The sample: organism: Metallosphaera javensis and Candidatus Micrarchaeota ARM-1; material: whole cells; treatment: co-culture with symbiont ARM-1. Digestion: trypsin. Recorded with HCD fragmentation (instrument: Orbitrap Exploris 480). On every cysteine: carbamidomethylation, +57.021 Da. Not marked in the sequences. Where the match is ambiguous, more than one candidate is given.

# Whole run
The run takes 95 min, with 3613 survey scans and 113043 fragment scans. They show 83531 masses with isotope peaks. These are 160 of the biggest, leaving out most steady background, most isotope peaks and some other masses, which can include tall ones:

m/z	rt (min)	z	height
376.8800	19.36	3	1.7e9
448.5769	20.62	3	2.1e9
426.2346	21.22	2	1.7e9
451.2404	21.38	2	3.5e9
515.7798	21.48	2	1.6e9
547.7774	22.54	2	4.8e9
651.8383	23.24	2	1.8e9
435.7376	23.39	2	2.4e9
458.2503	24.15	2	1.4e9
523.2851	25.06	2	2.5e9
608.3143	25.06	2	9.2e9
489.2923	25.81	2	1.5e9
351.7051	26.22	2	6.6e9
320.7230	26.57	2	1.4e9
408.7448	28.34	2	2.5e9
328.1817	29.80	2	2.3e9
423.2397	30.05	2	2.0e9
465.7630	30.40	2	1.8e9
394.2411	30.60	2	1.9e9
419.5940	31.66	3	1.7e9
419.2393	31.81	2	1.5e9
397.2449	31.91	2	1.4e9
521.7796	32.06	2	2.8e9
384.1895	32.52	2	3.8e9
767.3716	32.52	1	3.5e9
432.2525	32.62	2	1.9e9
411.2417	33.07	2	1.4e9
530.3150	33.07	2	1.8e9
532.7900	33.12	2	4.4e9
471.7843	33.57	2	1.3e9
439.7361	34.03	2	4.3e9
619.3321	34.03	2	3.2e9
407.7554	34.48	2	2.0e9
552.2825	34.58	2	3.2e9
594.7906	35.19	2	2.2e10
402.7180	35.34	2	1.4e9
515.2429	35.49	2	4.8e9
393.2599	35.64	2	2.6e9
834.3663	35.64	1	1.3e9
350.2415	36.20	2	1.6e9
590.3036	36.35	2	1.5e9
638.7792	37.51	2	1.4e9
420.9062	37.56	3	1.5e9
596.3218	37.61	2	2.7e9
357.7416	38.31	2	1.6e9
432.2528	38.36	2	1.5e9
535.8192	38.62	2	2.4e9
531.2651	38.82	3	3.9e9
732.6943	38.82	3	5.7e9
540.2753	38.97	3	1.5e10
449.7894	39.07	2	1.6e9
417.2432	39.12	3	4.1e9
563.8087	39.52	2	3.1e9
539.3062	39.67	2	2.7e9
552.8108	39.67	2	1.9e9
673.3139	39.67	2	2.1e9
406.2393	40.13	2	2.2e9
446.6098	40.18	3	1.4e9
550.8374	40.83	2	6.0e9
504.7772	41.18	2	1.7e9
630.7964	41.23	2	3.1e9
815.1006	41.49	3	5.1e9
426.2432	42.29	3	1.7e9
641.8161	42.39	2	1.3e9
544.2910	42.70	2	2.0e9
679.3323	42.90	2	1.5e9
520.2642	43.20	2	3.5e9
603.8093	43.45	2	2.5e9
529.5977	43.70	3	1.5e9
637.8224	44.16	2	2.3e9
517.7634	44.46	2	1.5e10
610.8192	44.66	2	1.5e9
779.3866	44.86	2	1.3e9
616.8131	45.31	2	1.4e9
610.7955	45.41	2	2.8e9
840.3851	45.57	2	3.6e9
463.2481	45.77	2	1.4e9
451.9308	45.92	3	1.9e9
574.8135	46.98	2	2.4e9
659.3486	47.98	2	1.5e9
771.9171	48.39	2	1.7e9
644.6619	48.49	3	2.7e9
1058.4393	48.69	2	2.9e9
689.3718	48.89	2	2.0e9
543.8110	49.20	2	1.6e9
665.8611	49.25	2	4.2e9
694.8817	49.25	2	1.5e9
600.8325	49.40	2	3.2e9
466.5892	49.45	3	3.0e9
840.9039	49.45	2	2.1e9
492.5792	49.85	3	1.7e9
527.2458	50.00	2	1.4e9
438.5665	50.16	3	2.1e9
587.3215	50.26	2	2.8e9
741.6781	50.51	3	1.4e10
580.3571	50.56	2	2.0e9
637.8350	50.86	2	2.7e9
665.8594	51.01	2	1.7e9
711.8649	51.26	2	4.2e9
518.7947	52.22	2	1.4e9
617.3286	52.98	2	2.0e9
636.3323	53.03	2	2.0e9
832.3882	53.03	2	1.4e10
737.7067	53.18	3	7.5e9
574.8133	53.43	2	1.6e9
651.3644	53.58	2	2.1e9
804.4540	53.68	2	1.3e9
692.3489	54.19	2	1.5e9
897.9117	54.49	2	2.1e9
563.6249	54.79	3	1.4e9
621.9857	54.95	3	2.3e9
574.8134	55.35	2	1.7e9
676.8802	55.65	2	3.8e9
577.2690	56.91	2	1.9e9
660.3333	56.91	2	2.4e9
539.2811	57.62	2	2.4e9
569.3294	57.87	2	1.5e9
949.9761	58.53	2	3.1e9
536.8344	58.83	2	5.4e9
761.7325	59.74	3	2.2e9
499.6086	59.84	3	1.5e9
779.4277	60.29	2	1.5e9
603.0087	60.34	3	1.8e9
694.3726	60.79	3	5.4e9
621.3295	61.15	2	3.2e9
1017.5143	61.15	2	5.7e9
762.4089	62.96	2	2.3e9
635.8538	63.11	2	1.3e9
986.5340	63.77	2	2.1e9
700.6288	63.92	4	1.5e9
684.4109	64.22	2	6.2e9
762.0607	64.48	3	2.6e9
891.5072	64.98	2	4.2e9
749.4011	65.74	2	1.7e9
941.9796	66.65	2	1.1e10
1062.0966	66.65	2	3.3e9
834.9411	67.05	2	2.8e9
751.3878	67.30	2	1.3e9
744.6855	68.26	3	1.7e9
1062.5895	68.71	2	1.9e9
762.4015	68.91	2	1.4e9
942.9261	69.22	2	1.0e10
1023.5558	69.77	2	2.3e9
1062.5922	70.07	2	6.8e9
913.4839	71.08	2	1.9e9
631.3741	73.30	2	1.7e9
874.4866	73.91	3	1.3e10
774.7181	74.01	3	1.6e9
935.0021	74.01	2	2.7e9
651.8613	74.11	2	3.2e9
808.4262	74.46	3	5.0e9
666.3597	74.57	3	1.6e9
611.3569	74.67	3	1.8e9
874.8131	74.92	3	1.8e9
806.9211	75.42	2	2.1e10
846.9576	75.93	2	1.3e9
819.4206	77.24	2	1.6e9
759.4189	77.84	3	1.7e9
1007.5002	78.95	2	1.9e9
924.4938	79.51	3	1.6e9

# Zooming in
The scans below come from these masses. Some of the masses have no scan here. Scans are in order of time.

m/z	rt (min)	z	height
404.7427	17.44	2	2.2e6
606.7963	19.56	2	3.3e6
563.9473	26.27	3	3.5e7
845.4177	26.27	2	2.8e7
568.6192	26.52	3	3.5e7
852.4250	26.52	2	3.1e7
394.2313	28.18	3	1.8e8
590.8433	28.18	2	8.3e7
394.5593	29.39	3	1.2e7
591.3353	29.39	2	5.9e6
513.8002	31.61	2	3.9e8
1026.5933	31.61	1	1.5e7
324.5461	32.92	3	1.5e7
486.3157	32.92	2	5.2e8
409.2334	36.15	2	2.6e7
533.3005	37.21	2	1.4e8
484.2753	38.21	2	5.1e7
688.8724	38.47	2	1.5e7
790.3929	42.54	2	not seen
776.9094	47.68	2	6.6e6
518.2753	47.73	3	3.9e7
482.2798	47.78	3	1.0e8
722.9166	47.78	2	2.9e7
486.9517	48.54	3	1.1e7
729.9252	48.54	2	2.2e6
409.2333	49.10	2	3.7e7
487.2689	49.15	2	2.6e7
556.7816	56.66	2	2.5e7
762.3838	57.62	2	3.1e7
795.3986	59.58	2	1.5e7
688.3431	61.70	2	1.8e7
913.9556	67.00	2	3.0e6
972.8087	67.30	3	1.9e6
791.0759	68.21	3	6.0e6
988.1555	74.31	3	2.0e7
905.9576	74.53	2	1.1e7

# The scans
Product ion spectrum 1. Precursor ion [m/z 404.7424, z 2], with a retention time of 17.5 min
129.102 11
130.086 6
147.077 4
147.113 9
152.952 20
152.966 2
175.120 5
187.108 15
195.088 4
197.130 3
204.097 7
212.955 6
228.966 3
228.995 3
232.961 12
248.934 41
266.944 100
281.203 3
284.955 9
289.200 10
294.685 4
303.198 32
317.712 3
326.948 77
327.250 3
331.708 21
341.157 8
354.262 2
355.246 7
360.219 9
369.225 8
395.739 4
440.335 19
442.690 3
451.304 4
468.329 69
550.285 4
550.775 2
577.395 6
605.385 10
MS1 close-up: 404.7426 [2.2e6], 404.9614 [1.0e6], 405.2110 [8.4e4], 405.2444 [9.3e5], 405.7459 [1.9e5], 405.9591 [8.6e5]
Matched peaks: 468.329 b4 | 303.198 b5 2+ | 331.708 b6 2+ | 440.335 a4 | 605.385 b5 | 360.219 b7 2+ | 341.157 y4 | 355.246 b3 | 204.097 y3 | 577.395 a5 | 451.304 b4-NH3 | 147.077 y2 | 395.739 parent-H2O 2+ | 294.685 b5-NH3 2+ | 327.250 a3
Top candidate: RVVLHGGA (firm, 99%)

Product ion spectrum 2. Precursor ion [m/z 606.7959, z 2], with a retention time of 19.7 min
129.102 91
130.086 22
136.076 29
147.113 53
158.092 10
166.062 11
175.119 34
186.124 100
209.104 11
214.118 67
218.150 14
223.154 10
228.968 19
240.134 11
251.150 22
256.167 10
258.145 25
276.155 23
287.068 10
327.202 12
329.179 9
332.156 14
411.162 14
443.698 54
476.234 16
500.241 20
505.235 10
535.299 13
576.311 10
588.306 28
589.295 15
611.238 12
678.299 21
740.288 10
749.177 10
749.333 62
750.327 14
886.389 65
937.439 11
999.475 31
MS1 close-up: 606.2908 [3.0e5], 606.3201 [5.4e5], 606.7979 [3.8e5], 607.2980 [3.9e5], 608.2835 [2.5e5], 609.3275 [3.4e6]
Matched peaks: 186.124 a2 | 129.102 y1-H2O | 214.118 b2 | 886.389 y8 | 749.333 y7 | 443.698 y8 2+ | 147.113 y1 | 999.475 y9 | 258.145 y2-H2O | 276.155 y2 | 251.150 IH internal | 130.086 y1-NH3 | 678.299 y6 | 500.241 y9 2+ | 476.234 y4 | 411.162 HASD internal | 535.299 b5 | 327.202 b3 | 937.439 b9 | 209.104 HA internal | 223.154 IH-CO internal
Top candidate: NVIHASDAEEK (firm, 99%)

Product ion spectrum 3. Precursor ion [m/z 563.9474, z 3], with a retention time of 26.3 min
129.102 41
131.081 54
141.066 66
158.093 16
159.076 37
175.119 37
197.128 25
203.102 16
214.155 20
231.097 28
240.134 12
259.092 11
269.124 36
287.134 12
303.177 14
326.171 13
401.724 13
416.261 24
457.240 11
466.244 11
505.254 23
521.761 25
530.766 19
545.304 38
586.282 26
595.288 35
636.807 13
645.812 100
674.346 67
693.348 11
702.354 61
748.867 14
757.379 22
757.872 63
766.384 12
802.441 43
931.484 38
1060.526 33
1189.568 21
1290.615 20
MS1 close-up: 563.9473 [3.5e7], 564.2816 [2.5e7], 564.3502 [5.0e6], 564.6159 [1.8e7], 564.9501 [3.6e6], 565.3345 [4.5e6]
Matched peaks: 645.812 y10 2+ | 674.346 y5 | 141.066 b2-H2O | 757.872 y12-NH3 2+ | 702.354 y11 2+ | 131.081 a2 | 802.441 y6 | 545.304 y4 | 931.484 y7 | 159.076 b2 | 175.119 y1 | 269.124 b3-H2O | 595.288 y9 2+ | 1060.526 y8 | 231.097 TE internal | 586.282 y9-H2O 2+ | 521.761 y8-H2O 2+ | 416.261 y3 | 757.379 y12-H2O 2+ | 1189.568 y9 | 1290.615 y10 | 530.766 y8 2+ | 203.102 TE-CO internal | 158.093 y1-NH3 | 303.177 y2 | 401.724 y6 2+ | 636.807 y10-H2O 2+ | 766.384 y12 2+ | 287.134 b3 | 693.348 y11-H2O 2+ | 466.244 y7 2+ | 457.240 y7-H2O 2+ | 259.092 EE internal
Top candidate: GTQLTEEEKEELQR (firm, 99%)

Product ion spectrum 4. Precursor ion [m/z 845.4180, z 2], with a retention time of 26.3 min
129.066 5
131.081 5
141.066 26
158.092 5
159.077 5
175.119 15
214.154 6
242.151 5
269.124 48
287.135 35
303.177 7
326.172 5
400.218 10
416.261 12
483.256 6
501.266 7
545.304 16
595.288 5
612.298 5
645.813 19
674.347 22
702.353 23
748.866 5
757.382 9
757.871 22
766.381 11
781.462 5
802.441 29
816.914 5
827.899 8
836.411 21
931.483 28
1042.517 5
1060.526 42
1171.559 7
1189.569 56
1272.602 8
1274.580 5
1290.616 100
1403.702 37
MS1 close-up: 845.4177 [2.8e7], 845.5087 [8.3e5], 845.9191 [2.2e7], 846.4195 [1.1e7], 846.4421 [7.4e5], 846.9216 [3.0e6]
Same neutral mass as scan 3, at another charge and at about the same time. Shared peaks include that scan's y7, y8, y9, y9 2+, y10, y10 2+, y11 2+ and y12 2+.
Matched peaks: 1290.616 y10 | 1189.569 y9 | 269.124 b3-H2O | 1060.526 y8 | 1403.702 y11 | 287.135 b3 | 802.441 y6 | 931.483 y7 | 141.066 b2-H2O | 702.353 y11 2+ | 757.871 y12-NH3 2+ | 674.347 y5 | 836.411 parent-H2O 2+ | 645.813 y10 2+ | 545.304 y4 | 175.119 y1 | 416.261 y3 | 766.381 y12 2+ | 400.218 b4 | 757.382 y12-H2O 2+ | 1272.602 y10-H2O | 501.266 b5 | 303.177 y2 | 1171.559 y9-H2O | 483.256 b5-H2O | 214.154 QL-CO internal | 595.288 y9 2+ | 159.077 b2 | 242.151 QL internal | 816.914 y13 2+ | 1042.517 y8-H2O | 131.081 a2 | 1274.580 b11 | 612.298 b6-H2O | 158.092 y1-NH3
Top candidate: GTQLTEEEKEELQR (firm, 99%)

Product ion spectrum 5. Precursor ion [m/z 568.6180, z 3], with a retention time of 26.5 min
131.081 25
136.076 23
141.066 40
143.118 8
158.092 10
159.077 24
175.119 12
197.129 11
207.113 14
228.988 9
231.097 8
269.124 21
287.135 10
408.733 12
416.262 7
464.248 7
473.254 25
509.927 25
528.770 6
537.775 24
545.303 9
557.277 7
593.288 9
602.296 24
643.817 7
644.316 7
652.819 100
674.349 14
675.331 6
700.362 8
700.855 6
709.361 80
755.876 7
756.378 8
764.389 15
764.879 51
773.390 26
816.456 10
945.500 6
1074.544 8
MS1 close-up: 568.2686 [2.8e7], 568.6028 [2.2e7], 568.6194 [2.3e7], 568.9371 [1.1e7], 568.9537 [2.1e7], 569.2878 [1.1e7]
Relative to scan 4, this peptide measures about 14.01 Da heavier. Recurring here: scan 4's b2, b3, y1, y3, y4 and y5. Shifted by that mass, divided by the ion's charge: that scan's y6 to 816.456, y7 to 945.500, y8 to 1074.544, y9 2+ to 602.296, y10 2+ to 652.819.
Matched peaks: 652.819 y10 2+ | 709.361 y11 2+ | 764.879 y12-NH3 2+ | 141.066 b2-H2O | 773.390 y12 2+ | 473.254 y7 2+ | 131.081 a2 | 602.296 y9 2+ | 537.775 y8 2+ | 159.077 b2 | 269.124 b3-H2O | 764.389 y12-H2O 2+ | 674.349 y5 | 408.733 y6 2+ | 175.119 y1 | 158.092 y1-NH3 | 287.135 b3 | 816.456 y6 | 593.288 y9-H2O 2+ | 545.303 y4 | 700.362 y11-H2O 2+ | 231.097 TE internal | 1074.544 y8 | 416.262 y3 | 644.316 y10-H2O 2+ iso1 | 643.817 y10-H2O 2+ | 464.248 y7-H2O 2+ | 700.855 y11-NH3 2+ | 528.770 y8-H2O 2+ | 945.500 y7
Top candidate: GTQLTEEEK[Methyl]EELQR (good, 90%)

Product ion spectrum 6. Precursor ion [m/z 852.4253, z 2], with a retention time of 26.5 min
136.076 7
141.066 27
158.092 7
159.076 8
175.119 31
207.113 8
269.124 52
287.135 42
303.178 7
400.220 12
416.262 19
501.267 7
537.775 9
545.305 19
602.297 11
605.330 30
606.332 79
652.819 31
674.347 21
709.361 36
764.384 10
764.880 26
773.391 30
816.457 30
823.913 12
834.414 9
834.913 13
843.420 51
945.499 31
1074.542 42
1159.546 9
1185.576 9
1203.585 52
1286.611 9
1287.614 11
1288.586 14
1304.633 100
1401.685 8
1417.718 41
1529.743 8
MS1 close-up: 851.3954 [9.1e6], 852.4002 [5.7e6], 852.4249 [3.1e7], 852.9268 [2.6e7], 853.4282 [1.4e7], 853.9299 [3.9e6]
Same neutral mass as scan 5, at another charge and at about the same time. The peaks in common include that scan's y6, y7, y8, y8 2+, y9 2+, y10 2+, y11 2+ and y12 2+.
Matched peaks: 1304.633 y10 | 1203.585 y9 | 269.124 b3-H2O | 843.420 parent-H2O 2+ | 287.135 b3 | 1074.542 y8 | 1417.718 y11 | 709.361 y11 2+ | 945.499 y7 | 175.119 y1 | 652.819 y10 2+ | 816.457 y6 | 773.391 y12 2+ | 141.066 b2-H2O | 764.880 y12-NH3 2+ | 674.347 y5 | 545.305 y4 | 416.262 y3 | 1288.586 b11 | 823.913 y13 2+ | 400.220 b4 | 1287.614 y10-NH3 | 602.297 y9 2+ | 764.384 y12-H2O 2+ | 1286.611 y10-H2O | 1159.546 b10 | 537.775 y8 2+ | 1185.576 y9-H2O | 1529.743 b13 | 1401.685 b12 | 159.076 b2 | 501.267 b5 | 303.178 y2 | 158.092 y1-NH3
Top candidate: GTQLTEEEK[Methyl]EELQR (good, 90%)

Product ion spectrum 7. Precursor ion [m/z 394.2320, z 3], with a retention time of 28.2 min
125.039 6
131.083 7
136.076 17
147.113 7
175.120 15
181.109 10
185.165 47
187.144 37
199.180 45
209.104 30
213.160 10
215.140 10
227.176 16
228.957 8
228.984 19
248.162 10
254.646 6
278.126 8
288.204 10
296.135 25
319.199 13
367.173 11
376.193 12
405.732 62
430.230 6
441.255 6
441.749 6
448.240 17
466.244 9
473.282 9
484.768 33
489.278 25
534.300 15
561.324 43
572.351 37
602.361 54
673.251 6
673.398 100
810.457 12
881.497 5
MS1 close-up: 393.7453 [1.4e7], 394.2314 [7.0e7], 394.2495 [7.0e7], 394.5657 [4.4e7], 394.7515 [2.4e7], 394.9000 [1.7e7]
Matched peaks: 673.398 y6 | 405.732 y7 2+ | 602.361 y5 | 185.165 a2 | 199.180 LL-CO internal | 484.768 y9 2+ | 209.104 AH internal | 296.135 SAH internal | 489.278 y4 | 227.176 LL internal | 175.120 y1 | 534.300 y10 2+ | 810.457 y7 | 376.193 y3 | 367.173 SAHA internal | 213.160 b2 | 181.109 AH-CO internal | 278.126 SAH-H2O internal | 441.255 y8 2+ | 254.646 b5 2+ | 881.497 y8
Top candidate: IVSAHALLNSR (firm, 99%)

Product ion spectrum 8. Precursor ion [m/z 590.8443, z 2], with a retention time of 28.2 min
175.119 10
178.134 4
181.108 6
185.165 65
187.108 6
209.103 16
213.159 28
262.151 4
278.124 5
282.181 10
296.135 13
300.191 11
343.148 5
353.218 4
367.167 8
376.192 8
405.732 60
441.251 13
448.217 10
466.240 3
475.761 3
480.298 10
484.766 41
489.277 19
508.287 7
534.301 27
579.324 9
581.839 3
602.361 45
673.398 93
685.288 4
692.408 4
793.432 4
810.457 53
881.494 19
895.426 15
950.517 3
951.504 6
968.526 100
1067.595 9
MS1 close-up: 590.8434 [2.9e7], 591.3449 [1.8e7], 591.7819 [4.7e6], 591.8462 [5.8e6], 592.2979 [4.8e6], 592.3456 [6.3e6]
Same neutral mass as scan 7, in a different charge state and at about the same time. The peaks in common include scan 7's y5, y6, y7, y7 2+, y8, y8 2+, y9 2+ and y10 2+.
Matched peaks: 968.526 y9 | 673.398 y6 | 185.165 a2 | 405.732 y7 2+ | 810.457 y7 | 602.361 y5 | 484.766 y9 2+ | 213.159 b2 | 534.301 y10 2+ | 489.277 y4 | 881.494 y8 | 209.103 AH internal | 296.135 SAH internal | 441.251 y8 2+ | 300.191 b3 | 175.119 y1 | 282.181 b3-H2O | 1067.595 y10 | 579.324 b6 | 376.192 y3 | 508.287 b5 | 187.108 VS internal | 181.108 AH-CO internal | 951.504 y9-NH3 | 278.124 SAH-H2O internal | 692.408 b7 | 353.218 b4-H2O | 262.151 y2 | 793.432 y7-NH3 | 475.761 y9-H2O 2+ | 950.517 y9-H2O | 581.839 parent-H2O 2+
Top candidate: IVSAHALLNSR (firm, 99%)

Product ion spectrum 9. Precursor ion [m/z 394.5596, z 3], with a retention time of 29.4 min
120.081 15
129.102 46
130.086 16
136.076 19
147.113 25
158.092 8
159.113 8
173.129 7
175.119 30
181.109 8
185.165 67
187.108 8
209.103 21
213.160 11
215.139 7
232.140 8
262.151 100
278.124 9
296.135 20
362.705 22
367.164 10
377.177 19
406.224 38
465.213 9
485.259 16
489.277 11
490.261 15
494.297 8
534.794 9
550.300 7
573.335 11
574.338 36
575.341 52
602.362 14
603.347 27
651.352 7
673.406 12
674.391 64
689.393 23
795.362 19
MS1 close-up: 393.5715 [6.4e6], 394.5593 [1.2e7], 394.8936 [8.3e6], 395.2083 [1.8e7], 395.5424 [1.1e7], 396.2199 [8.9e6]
Against scan 7, this peptide measures about 0.98 Da heavier. The peaks in common include that scan's b2 and y1. Moved by the same mass, divided by the ion's charge: scan 7's y3 to 377.177, y4 to 490.261, y5 to 603.347, y7 2+ to 406.224, y9 2+ to 485.259.
Matched peaks: 262.151 y2 | 185.165 a2 | 406.224 y7 2+ | 175.119 y1 | 603.347 y5 | 209.103 AH internal | 296.135 SAH internal | 377.177 y3 | 485.259 y9 2+ | 490.261 y4 | 213.160 b2 | 278.124 SAH-H2O internal | 534.794 y10 2+ | 159.113 VS-CO internal | 158.092 y1-NH3 | 181.109 AH-CO internal | 187.108 VS internal
Top candidate: IVSAHALLN[Deamidated]SR (firm, 99%)

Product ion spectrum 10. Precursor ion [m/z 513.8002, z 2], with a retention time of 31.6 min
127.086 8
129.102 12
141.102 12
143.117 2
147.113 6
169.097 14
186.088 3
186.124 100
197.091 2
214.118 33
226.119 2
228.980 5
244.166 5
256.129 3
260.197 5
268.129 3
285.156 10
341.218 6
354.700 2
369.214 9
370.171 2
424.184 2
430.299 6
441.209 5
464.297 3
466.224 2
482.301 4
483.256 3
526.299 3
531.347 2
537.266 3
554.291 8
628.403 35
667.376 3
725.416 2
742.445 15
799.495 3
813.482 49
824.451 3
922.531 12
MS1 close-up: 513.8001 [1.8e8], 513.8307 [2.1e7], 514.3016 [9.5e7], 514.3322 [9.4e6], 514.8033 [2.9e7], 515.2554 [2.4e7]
Matched peaks: 186.124 a2 | 813.482 y8 | 628.403 y6 | 214.118 b2 | 742.445 y7 | 129.102 y1-H2O | 285.156 b3 | 369.214 PTGI internal | 430.299 y4 | 147.113 y1 | 260.197 y2 | 482.301 PTGII internal | 256.129 PTG internal | 268.129 b3-NH3 | 186.088 AN internal | 531.347 y5 | 370.171 NPTG internal | 725.416 y7-NH3 | 197.091 b2-NH3
Top candidate: NVANPTGIIK (firm, 99%)

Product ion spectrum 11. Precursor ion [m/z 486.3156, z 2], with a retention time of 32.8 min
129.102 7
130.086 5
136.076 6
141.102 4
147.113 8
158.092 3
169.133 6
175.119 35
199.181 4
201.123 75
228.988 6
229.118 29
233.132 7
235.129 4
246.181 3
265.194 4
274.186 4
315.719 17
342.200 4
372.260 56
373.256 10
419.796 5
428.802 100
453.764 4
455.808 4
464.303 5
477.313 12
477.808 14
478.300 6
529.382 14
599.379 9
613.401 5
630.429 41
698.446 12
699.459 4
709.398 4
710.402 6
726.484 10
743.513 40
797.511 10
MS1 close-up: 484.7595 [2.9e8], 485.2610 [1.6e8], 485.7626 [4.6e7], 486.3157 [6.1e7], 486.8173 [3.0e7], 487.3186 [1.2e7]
Matched peaks: 428.802 y7 2+ | 201.123 a2 | 372.260 y6 2+ | 630.429 y5 | 743.513 y6 | 175.119 y1 | 229.118 b2 | 315.719 y5 2+ | 477.808 parent-NH3 2+ | 529.382 y4 | 477.313 parent-H2O 2+ | 698.446 b6 | 797.511 b7 | 726.484 y6-NH3 | 613.401 y5-NH3 | 419.796 y7-H2O 2+ | 265.194 y4 2+ | 274.186 y2 | 342.200 b3 | 158.092 y1-NH3
Top candidate: DILTK[Methyl]IVR (good, 90%)

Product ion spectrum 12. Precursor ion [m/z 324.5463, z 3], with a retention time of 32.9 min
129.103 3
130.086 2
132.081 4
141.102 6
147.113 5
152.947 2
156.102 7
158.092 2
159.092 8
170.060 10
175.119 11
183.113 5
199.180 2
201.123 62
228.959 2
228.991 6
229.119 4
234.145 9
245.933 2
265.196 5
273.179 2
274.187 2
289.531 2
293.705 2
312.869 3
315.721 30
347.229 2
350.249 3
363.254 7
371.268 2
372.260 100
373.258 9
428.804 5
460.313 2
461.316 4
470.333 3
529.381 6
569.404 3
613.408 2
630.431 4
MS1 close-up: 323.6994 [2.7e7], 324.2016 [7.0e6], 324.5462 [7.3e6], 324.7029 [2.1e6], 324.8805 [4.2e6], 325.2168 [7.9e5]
The same neutral mass as scan 11, in a different charge state and at about the same time. Recurring here: scan 11's y1, y2, y4, y4 2+, y5, y5 2+, y6 2+ and y7 2+.
Matched peaks: 372.260 y6 2+ | 201.123 a2 | 315.721 y5 2+ | 175.119 y1 | 363.254 y6-H2O 2+ | 529.381 y4 | 428.804 y7 2+ | 265.196 y4 2+ | 630.431 y5 | 229.119 b2 | 470.333 ILTK[Methyl] internal | 613.408 y5-NH3 | 274.187 y2 | 158.092 y1-NH3
Top candidate: DILTK[Methyl]IVR (good, 90%)

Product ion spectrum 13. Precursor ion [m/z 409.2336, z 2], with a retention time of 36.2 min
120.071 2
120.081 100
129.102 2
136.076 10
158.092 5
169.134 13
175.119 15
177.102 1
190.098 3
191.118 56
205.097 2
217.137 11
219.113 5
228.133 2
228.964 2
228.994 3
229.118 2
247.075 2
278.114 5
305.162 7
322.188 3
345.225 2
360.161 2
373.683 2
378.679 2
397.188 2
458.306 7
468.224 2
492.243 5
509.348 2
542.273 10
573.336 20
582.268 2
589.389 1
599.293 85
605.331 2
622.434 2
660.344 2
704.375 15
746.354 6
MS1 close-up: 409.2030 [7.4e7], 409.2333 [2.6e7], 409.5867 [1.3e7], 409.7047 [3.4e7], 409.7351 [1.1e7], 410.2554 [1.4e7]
Matched peaks: 573.336 y5 | 704.375 y6 | 175.119 y1 | 217.137 a2 | 458.306 y4 | 158.092 y1-NH3 | 345.225 y3 | 360.161 b3
Top candidate: LMDLVAR (firm, 99%)

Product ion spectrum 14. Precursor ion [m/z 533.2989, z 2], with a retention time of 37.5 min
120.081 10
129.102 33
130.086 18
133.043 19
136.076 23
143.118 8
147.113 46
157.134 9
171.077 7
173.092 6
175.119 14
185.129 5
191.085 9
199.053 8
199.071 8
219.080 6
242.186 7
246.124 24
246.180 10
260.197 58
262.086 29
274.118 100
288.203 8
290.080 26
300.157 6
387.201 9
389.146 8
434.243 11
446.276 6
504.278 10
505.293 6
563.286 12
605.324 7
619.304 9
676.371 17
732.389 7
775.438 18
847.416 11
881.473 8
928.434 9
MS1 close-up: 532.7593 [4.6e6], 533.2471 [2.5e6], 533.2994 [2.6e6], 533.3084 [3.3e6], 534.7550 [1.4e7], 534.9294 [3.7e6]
Matched peaks: 147.113 y1 | 129.102 y1-H2O | 136.076 immonium Y | 130.086 y1-NH3 | 157.134 a2 | 881.473 y8 | 505.293 y5 | 185.129 b2
Top candidate: LAYNVLSSAK (good, 90%)

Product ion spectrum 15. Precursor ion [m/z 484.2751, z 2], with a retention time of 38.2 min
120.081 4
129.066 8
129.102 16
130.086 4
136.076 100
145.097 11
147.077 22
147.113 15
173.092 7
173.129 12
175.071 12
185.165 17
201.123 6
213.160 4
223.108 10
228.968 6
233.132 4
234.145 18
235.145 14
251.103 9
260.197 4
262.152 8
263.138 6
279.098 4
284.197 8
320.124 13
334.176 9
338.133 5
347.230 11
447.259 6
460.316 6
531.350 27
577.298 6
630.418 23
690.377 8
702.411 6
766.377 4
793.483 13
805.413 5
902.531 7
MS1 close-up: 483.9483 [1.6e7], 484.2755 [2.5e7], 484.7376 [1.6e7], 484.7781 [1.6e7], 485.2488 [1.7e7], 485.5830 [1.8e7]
Matched peaks: 136.076 immonium Y | 531.350 y5 | 630.418 y6 | 147.077 a2 | 234.145 y2 | 129.102 y1-H2O | 147.113 y1 | 235.145 YV-CO internal | 793.483 y7 | 320.124 b3-H2O | 173.129 IS-CO internal | 175.071 b2 | 347.230 y3 | 223.108 SY-CO internal | 334.176 YVA internal | 251.103 SY internal | 284.197 VAL internal | 460.316 y4 | 263.138 YV internal | 447.259 YVAL internal | 201.123 IS internal | 338.133 b3 | 130.086 y1-NH3
Top candidate: SSYVALISK (firm, 99%)

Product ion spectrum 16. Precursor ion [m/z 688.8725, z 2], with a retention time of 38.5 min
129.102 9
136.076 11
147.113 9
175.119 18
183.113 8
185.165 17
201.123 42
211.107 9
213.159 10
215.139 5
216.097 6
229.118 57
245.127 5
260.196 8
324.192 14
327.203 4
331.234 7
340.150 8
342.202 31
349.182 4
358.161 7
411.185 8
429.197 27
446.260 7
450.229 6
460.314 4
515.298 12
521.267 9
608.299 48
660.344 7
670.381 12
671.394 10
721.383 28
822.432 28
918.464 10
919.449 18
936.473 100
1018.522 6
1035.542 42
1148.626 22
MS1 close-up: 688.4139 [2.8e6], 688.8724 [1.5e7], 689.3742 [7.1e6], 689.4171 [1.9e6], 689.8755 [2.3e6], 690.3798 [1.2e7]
Matched peaks: 936.473 y9 | 229.118 b2 | 608.299 y6 | 201.123 a2 | 1035.542 y10 | 342.202 b3 | 822.432 y8 | 721.383 y7 | 1148.626 y11 | 175.119 y1 | 919.449 y9-NH3 | 185.165 VL-CO internal | 324.192 b3-H2O | 918.464 y9-H2O | 213.159 VL internal | 211.107 b2-H2O | 521.267 y5 | 216.097 NT internal | 1018.522 y10-NH3 | 450.229 y4 | 215.139 TI internal | 245.127 y2-NH3 | 349.182 y3 | 327.203 LVN internal
Top candidate: EVLVNTISATSSR (firm, 99%)

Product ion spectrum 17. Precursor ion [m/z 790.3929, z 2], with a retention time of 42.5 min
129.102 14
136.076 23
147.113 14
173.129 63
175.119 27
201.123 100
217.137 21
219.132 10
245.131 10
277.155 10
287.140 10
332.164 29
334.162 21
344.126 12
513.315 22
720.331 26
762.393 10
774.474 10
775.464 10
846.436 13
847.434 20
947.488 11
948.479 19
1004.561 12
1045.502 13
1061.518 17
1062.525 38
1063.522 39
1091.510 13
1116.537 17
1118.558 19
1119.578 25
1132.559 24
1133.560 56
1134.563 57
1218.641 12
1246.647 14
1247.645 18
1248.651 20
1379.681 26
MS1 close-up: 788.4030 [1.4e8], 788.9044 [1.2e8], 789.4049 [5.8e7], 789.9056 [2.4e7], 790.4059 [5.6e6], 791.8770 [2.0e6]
Matched peaks: nothing assigned
Top candidate: unassigned

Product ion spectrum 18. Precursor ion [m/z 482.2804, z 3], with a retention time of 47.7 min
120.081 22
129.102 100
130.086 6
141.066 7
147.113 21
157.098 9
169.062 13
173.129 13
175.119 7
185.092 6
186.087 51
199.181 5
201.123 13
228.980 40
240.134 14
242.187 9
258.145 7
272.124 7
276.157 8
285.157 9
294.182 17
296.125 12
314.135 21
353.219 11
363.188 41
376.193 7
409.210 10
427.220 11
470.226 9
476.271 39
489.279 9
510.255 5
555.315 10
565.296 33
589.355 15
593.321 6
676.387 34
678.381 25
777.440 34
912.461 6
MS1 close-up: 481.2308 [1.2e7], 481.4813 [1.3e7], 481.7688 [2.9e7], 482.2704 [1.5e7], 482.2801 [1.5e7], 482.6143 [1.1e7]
Matched peaks: 129.102 y1-H2O | 363.188 y3 | 476.271 y4 | 777.440 y7 | 676.387 y6 | 314.135 PSE internal | 147.113 y1 | 589.355 y5 | 296.125 PSE-H2O internal | 427.220 PSEL internal | 555.315 b5 | 242.187 b2 | 276.157 y2 | 258.145 y2-H2O | 130.086 y1-NH3 | 593.321 y11-H2O 2+
Top candidate: LKPSELTSLISEK (firm, 99%)

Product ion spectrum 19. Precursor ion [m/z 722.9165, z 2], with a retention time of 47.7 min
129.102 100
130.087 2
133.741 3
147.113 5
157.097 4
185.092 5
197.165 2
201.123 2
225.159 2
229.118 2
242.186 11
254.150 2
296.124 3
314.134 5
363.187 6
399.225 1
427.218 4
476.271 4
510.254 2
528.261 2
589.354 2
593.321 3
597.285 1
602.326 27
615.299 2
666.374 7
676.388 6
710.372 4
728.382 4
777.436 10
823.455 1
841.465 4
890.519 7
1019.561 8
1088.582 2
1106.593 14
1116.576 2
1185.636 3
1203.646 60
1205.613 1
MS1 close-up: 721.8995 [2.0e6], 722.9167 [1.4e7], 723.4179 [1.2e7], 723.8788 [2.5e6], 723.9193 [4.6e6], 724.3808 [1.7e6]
The same neutral mass as scan 18, at another charge and at about the same time. Shared peaks include that scan's b2, y1, y3, y4, y5, y6 and y7.
Matched peaks: 129.102 y1-H2O | 1203.646 y11 | 602.326 y11 2+ | 1106.593 y10 | 242.186 b2 | 777.436 y7 | 1019.561 y9 | 890.519 y8 | 666.374 y12 2+ | 363.187 y3 | 676.388 y6 | 314.134 PSE internal | 185.092 PS internal | 147.113 y1 | 427.218 PSEL internal | 476.271 y4 | 157.097 PS-CO internal | 1185.636 y11-H2O | 296.124 PSE-H2O internal | 593.321 y11-H2O 2+ | 130.087 y1-NH3 | 589.354 y5 | 225.159 b2-NH3 | 615.299 PSELTS internal | 1088.582 y10-H2O | 201.123 SL internal
Top candidate: LKPSELTSLISEK (firm, 99%)

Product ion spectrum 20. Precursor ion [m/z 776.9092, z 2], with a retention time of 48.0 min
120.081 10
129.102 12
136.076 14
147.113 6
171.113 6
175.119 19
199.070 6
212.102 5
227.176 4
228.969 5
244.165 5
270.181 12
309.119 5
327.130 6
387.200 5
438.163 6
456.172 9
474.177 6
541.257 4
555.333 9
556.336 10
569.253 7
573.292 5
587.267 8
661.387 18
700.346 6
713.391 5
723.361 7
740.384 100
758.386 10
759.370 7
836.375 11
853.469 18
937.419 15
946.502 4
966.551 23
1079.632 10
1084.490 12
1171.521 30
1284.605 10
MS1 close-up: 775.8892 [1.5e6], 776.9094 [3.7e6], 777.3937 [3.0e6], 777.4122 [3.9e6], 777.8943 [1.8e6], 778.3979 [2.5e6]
Matched peaks: 740.384 y6 | 966.551 y8 | 175.119 y1 | 853.469 y7 | 120.081 immonium F | 1079.632 y9 | 456.172 b5-H2O | 587.267 b6 | 723.361 y6-NH3 | 569.253 b6-H2O | 327.130 b4-H2O | 700.346 b7 | 474.177 b5 | 227.176 IL internal
Top candidate: EAGSEILIPPSFHR (good, 90%)

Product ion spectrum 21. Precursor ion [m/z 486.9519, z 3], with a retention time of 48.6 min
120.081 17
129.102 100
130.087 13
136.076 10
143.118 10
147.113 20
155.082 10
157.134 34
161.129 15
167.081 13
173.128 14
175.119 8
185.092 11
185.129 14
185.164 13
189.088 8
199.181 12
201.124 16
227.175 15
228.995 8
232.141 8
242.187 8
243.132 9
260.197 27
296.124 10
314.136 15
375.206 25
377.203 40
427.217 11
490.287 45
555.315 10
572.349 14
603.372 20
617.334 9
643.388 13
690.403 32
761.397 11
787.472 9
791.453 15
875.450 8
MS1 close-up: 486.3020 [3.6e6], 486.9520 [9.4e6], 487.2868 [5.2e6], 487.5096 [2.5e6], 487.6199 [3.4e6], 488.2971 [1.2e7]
Against scan 18, the neutral mass is about 14.01 Da heavier. The peaks in common include scan 18's b2, b5 and y1. Shifted by that mass: that scan's y3 to 377.203, y4 to 490.287, y5 to 603.372, y6 to 690.403, y7 to 791.453.
Matched peaks: 129.102 y1-H2O | 490.287 y4 | 377.203 y3 | 690.403 y6 | 603.372 y5 | 147.113 y1 | 314.136 PSE internal | 791.453 y7 | 130.087 y1-NH3 | 427.217 PSEL internal | 555.315 b5 | 296.124 PSE-H2O internal | 242.187 b2
Top candidate: LKPSELTSLISE[Methyl]K (good, 85%) or none of these (speculative, 15%)

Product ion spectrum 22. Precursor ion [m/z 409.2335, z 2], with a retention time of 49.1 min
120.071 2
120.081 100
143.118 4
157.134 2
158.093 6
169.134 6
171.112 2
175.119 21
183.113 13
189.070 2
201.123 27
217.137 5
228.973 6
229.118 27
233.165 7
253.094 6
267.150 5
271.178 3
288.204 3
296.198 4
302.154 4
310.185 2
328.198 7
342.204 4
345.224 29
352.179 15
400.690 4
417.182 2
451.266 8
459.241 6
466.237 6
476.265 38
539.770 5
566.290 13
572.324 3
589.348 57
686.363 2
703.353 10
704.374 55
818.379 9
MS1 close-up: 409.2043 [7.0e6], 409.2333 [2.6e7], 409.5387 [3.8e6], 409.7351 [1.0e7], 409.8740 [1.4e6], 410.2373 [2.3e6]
Matched peaks: 589.348 y5 | 704.374 y6 | 476.265 y4 | 345.224 y3 | 229.118 b2 | 201.123 a2 | 175.119 y1 | 328.198 y3-NH3 | 158.093 y1-NH3 | 459.241 y4-NH3 | 143.118 GI-CO internal | 302.154 LMG internal | 342.204 b3 | 288.204 y2 | 271.178 y2-NH3 | 572.324 y5-NH3 | 417.182 DLMG internal | 189.070 MG internal | 171.112 GI internal | 686.363 y6-H2O
Top candidate: LDLMGIR (firm, 99%)
Another precursor seems to contribute: FFLDHDYLR, 3+, precursor 409.20. Ions: 451.266 y3 | 566.290 y4 | 703.353 y5 | 818.379 y6

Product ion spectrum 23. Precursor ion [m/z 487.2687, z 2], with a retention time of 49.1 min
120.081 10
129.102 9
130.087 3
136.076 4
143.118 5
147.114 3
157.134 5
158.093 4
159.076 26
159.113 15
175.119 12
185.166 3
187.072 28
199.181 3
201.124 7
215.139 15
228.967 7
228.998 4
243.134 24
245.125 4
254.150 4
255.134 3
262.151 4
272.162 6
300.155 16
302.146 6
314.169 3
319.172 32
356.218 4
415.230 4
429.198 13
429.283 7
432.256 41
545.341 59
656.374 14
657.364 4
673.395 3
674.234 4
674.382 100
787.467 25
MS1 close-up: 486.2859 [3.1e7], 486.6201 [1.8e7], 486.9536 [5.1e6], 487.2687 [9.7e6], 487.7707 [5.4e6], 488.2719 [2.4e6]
Matched peaks: 674.382 y6 | 545.341 y5 | 432.256 y4 | 319.172 y3 | 187.072 b2 | 159.076 a2 | 787.467 y7 | 243.134 IE internal | 300.155 b3 | 215.139 IE-CO internal | 656.374 y6-H2O | 429.198 b4 | 175.119 y1 | 272.162 a3 | 302.146 y3-NH3 | 262.151 y2 | 245.125 y2-NH3 | 415.230 y4-NH3 | 158.093 y1-NH3 | 356.218 IEL internal | 314.169 AIE internal
Top candidate: DAIELLGSR (firm, 99%)

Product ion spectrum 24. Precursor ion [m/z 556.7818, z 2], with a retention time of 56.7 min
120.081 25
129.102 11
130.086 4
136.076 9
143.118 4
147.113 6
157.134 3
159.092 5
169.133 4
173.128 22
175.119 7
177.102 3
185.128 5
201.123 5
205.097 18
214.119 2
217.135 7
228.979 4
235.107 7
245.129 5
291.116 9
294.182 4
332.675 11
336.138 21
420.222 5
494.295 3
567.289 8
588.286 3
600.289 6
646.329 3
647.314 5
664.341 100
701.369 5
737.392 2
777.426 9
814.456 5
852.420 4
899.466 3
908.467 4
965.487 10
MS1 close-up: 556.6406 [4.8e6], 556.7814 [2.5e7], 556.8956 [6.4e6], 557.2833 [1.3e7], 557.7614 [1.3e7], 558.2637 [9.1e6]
Matched peaks: 664.341 y6 | 120.081 immonium F | 336.138 b3 | 205.097 b2 | 332.675 y6 2+ | 965.487 y9 | 777.426 y7 | 567.289 y5 | 217.135 PF-CO internal | 175.119 y1 | 420.222 y4 | 245.129 PF internal | 647.314 y6-NH3 | 908.467 y8 | 177.102 a2 | 646.329 y6-H2O
Top candidate: FGMLPFASSR (firm, 99%)

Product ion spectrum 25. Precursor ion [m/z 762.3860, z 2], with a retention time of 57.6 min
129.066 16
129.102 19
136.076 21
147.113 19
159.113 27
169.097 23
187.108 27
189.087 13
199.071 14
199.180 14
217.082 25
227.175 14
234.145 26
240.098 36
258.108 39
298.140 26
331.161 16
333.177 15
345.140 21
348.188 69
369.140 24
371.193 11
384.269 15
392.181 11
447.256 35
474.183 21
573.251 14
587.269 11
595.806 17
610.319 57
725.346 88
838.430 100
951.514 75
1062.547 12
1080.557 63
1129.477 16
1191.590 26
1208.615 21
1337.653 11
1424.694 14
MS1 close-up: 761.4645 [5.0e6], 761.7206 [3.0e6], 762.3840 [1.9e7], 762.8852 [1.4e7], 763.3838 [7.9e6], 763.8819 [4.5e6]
Matched peaks: 838.430 y7 | 725.346 y6 | 951.514 y8 | 348.188 y3 | 1080.557 y9 | 610.319 y5 | 258.108 EQ internal | 240.098 EQ-H2O internal | 447.256 y4 | 159.113 a2 | 187.108 b2 | 1191.590 y10-NH3 | 298.140 b3-H2O | 234.145 y2 | 217.082 SE internal | 169.097 b2-H2O | 474.183 SEQE internal | 1208.615 y10 | 345.140 SEQ internal | 136.076 immonium Y | 147.113 y1 | 129.102 y1-H2O | 595.806 y10-H2O 2+ | 331.161 y3-NH3 | 199.071 SE-H2O internal | 1424.694 y12 | 573.251 b5 | 199.180 LL-CO internal | 227.175 LL internal | 189.087 SE-CO internal | 1062.547 y9-H2O | 371.193 QEL internal | 392.181 LDY internal | 1337.653 y11
Top candidate: VSEQELLDYVNSK (firm, 99%)

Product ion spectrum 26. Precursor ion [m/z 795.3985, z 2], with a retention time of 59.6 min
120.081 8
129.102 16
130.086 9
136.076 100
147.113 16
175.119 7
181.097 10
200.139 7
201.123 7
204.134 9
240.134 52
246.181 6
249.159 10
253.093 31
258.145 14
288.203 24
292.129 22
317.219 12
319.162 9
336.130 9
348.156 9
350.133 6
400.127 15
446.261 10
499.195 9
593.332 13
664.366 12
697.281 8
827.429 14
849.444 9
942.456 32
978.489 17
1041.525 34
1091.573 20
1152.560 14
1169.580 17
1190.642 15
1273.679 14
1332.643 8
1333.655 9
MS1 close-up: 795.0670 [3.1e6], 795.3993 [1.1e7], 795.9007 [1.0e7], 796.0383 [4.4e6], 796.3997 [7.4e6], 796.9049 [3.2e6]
Matched peaks: 136.076 immonium Y | 240.134 b3-H2O | 1041.525 y9 | 942.456 y8 | 292.129 YQ internal | 1169.580 y10 | 147.113 y1 | 129.102 y1-H2O | 1152.560 y10-NH3 | 258.145 b3 | 827.429 y7 | 593.332 y5 | 317.219 y3 | 664.366 y6 | 446.261 y4 | 348.156 AFE internal | 1333.655 y11 iso1 | 130.086 y1-NH3 | 120.081 immonium F | 1332.643 y11 | 201.123 SL internal | 350.133 DYA internal | 246.181 y2
Top candidate: GSLYQVDYAFEAVK (firm, 99%)

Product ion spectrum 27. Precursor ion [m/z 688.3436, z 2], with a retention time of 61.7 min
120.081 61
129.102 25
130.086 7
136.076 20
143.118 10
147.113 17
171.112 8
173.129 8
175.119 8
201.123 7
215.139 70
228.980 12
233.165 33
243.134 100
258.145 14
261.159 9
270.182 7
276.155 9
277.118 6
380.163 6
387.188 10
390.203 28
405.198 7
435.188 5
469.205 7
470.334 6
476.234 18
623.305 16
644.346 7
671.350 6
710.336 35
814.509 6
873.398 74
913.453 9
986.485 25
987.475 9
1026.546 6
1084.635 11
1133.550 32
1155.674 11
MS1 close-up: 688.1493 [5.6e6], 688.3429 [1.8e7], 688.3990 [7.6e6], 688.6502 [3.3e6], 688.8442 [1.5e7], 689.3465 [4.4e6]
Matched peaks: 243.134 b2 | 873.398 y7 | 215.139 a2 | 120.081 immonium F | 710.336 y6 | 233.165 FI-CO internal | 1133.550 y9 | 390.203 b3 | 129.102 y1-H2O | 986.485 y8 | 136.076 immonium Y | 476.234 y4 | 147.113 y1 | 623.305 y5 | 258.145 y2-H2O | 387.188 y3-H2O | 261.159 FI internal | 276.155 y2 | 405.198 y3 | 469.205 YSFA internal | 130.086 y1-NH3 | 277.118 EF internal | 435.188 SFAE internal
Top candidate: LEFIYSFAEEK (firm, 99%)

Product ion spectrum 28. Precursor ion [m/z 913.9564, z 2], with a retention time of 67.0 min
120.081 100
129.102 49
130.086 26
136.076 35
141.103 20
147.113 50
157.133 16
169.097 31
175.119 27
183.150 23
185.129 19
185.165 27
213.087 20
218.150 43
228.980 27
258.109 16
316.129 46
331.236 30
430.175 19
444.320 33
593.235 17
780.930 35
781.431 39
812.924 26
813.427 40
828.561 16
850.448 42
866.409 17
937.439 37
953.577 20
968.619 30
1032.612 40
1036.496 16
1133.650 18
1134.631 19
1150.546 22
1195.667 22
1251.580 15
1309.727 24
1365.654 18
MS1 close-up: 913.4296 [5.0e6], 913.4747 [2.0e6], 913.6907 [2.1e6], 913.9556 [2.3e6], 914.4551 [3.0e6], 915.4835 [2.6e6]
Matched peaks: 147.113 y1 | 129.102 y1-H2O | 218.150 y2 | 813.427 y15 2+ iso1 | 1032.612 y10 | 781.431 y15-CH4SO 2+ iso1 | 136.076 immonium Y | 780.930 y15-CH4SO 2+ | 444.320 y4 | 331.236 y3 | 968.619 y10-CH4SO | 812.924 y15 2+ | 130.086 y1-NH3 | 1309.727 y12 | 1195.667 y11 | 430.175 PAM[Oxidation]N internal | 828.561 y8
Top candidate: SDPAM[Oxidation]NYGM[Oxidation]LTAVLLAK (firm, 99%)

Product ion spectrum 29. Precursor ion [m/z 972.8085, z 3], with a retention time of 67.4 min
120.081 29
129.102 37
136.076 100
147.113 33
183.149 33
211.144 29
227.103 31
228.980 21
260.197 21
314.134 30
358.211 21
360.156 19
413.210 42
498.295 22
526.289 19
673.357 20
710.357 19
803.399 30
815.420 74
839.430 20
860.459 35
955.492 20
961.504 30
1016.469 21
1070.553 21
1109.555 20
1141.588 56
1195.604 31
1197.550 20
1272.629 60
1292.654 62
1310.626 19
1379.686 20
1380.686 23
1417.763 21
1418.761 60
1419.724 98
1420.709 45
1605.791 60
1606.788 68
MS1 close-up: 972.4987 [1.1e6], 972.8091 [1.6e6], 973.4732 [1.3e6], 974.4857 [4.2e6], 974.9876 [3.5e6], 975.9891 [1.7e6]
Matched peaks: nothing assigned
Top candidate: none found

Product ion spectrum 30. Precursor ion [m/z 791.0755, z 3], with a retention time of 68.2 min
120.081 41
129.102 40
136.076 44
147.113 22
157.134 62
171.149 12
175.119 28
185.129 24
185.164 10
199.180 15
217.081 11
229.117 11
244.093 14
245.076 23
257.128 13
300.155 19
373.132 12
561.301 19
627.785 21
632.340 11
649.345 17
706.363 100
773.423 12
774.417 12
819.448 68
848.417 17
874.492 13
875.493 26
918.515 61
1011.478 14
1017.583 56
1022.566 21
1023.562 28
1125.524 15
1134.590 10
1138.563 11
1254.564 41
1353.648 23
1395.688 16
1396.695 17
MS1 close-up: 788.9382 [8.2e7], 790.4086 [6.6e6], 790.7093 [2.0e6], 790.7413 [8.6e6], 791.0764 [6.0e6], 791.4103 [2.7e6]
Matched peaks: 136.076 immonium Y | 120.081 immonium F | 1254.564 b11 | 129.102 y1-H2O | 147.113 y1 | 627.785 b11 2+ | 561.301 b5 | 848.417 b8 | 1125.524 b10 | 1011.478 b9 | 632.340 b6
Top candidate: KDIGFASEYNEVIIVGN[Deamidated]NFIK (tentative, 45%) or KDIGFASEYNEVIIVGNN[Deamidated]FIK (tentative, 40%)

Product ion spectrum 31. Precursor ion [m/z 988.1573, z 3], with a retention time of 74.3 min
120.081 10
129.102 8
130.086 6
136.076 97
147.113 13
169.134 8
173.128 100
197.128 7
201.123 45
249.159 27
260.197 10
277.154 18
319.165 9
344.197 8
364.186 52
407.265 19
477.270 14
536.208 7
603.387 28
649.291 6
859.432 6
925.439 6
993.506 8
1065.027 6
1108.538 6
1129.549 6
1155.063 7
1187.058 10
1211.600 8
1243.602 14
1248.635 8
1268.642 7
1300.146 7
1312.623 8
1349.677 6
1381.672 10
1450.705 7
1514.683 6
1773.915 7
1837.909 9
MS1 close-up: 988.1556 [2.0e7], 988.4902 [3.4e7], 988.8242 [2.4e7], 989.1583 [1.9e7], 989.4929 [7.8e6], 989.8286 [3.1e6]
Matched peaks: 173.128 a2 | 136.076 immonium Y | 364.186 b3 | 201.123 b2 | 603.387 y5 | 249.159 IY-CO internal | 407.265 y3 | 277.154 IY internal | 477.270 b4 | 1243.602 y22 2+ | 147.113 y1 | 120.081 immonium F | 1381.672 y24 2+ | 260.197 y2 | 1837.909 y16 | 993.506 y8 | 169.134 PV-CO internal | 344.197 PVF internal | 1312.623 y11 | 1211.600 y22-CH4SO 2+ | 129.102 y1-H2O | 1300.146 y23 2+ | 197.128 PV internal | 1773.915 y16-CH4SO | 1514.683 y13 | 1108.538 y9 | 1349.677 y24-CH4SO 2+ | 130.086 y1-NH3
Top candidate: SIYLVDEAPHPLLSDGFDNM[Oxidation]EPVFLK (good, 90%)

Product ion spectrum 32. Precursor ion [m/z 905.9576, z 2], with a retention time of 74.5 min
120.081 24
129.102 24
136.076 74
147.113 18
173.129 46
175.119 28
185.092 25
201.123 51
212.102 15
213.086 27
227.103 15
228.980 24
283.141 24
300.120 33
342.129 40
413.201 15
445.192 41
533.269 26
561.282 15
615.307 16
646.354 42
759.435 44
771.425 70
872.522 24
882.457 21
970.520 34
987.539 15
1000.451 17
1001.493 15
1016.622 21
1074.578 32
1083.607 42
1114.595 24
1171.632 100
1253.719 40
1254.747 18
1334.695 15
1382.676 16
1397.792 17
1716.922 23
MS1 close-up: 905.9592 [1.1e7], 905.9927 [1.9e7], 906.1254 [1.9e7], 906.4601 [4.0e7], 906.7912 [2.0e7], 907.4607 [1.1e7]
Matched peaks: 136.076 immonium Y | 201.123 y2-NH3 | 300.120 b3 | 129.102 y1-H2O | 1016.622 y10 | 147.113 y1
Top candidate: SDPAM[Oxidation]NYGMLTAVLLAK (tentative, 60%) or none of these (tentative, 40%)

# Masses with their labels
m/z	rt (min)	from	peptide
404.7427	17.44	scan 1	RVVLHGGA
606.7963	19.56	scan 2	NVIHASDAEEK
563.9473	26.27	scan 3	GTQLTEEEKEELQR
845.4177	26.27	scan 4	GTQLTEEEKEELQR
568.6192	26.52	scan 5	GTQLTEEEK[Methyl]EELQR
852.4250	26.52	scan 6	GTQLTEEEK[Methyl]EELQR
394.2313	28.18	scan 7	IVSAHALLNSR
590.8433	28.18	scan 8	IVSAHALLNSR
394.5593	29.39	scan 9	IVSAHALLN[Deamidated]SR
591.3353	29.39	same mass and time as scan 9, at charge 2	IVSAHALLN[Deamidated]SR
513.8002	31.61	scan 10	NVANPTGIIK
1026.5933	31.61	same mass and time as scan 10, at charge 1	NVANPTGIIK
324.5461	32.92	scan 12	DILTK[Methyl]IVR
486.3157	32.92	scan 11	DILTK[Methyl]IVR
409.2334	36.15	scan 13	LMDLVAR
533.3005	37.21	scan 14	LAYNVLSSAK
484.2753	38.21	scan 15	SSYVALISK
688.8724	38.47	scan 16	EVLVNTISATSSR
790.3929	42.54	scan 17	unknown
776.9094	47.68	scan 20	EAGSEILIPPSFHR
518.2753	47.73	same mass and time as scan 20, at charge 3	EAGSEILIPPSFHR
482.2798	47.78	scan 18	LKPSELTSLISEK
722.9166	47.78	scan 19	LKPSELTSLISEK
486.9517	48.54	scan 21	LKPSELTSLISE[Methyl]K
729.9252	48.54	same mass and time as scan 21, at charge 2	LKPSELTSLISE[Methyl]K
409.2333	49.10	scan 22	LDLMGIR
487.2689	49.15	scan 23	DAIELLGSR
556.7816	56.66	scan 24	FGMLPFASSR
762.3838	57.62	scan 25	VSEQELLDYVNSK
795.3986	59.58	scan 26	GSLYQVDYAFEAVK
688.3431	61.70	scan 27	LEFIYSFAEEK
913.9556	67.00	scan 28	SDPAM[Oxidation]NYGM[Oxidation]LTAVLLAK
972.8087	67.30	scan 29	unknown
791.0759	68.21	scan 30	KDIGFASEYNEVIIVGN[Deamidated]NFIK (uncertain)
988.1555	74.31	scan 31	SIYLVDEAPHPLLSDGFDNM[Oxidation]EPVFLK
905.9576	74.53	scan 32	SDPAM[Oxidation]NYGMLTAVLLAK (uncertain)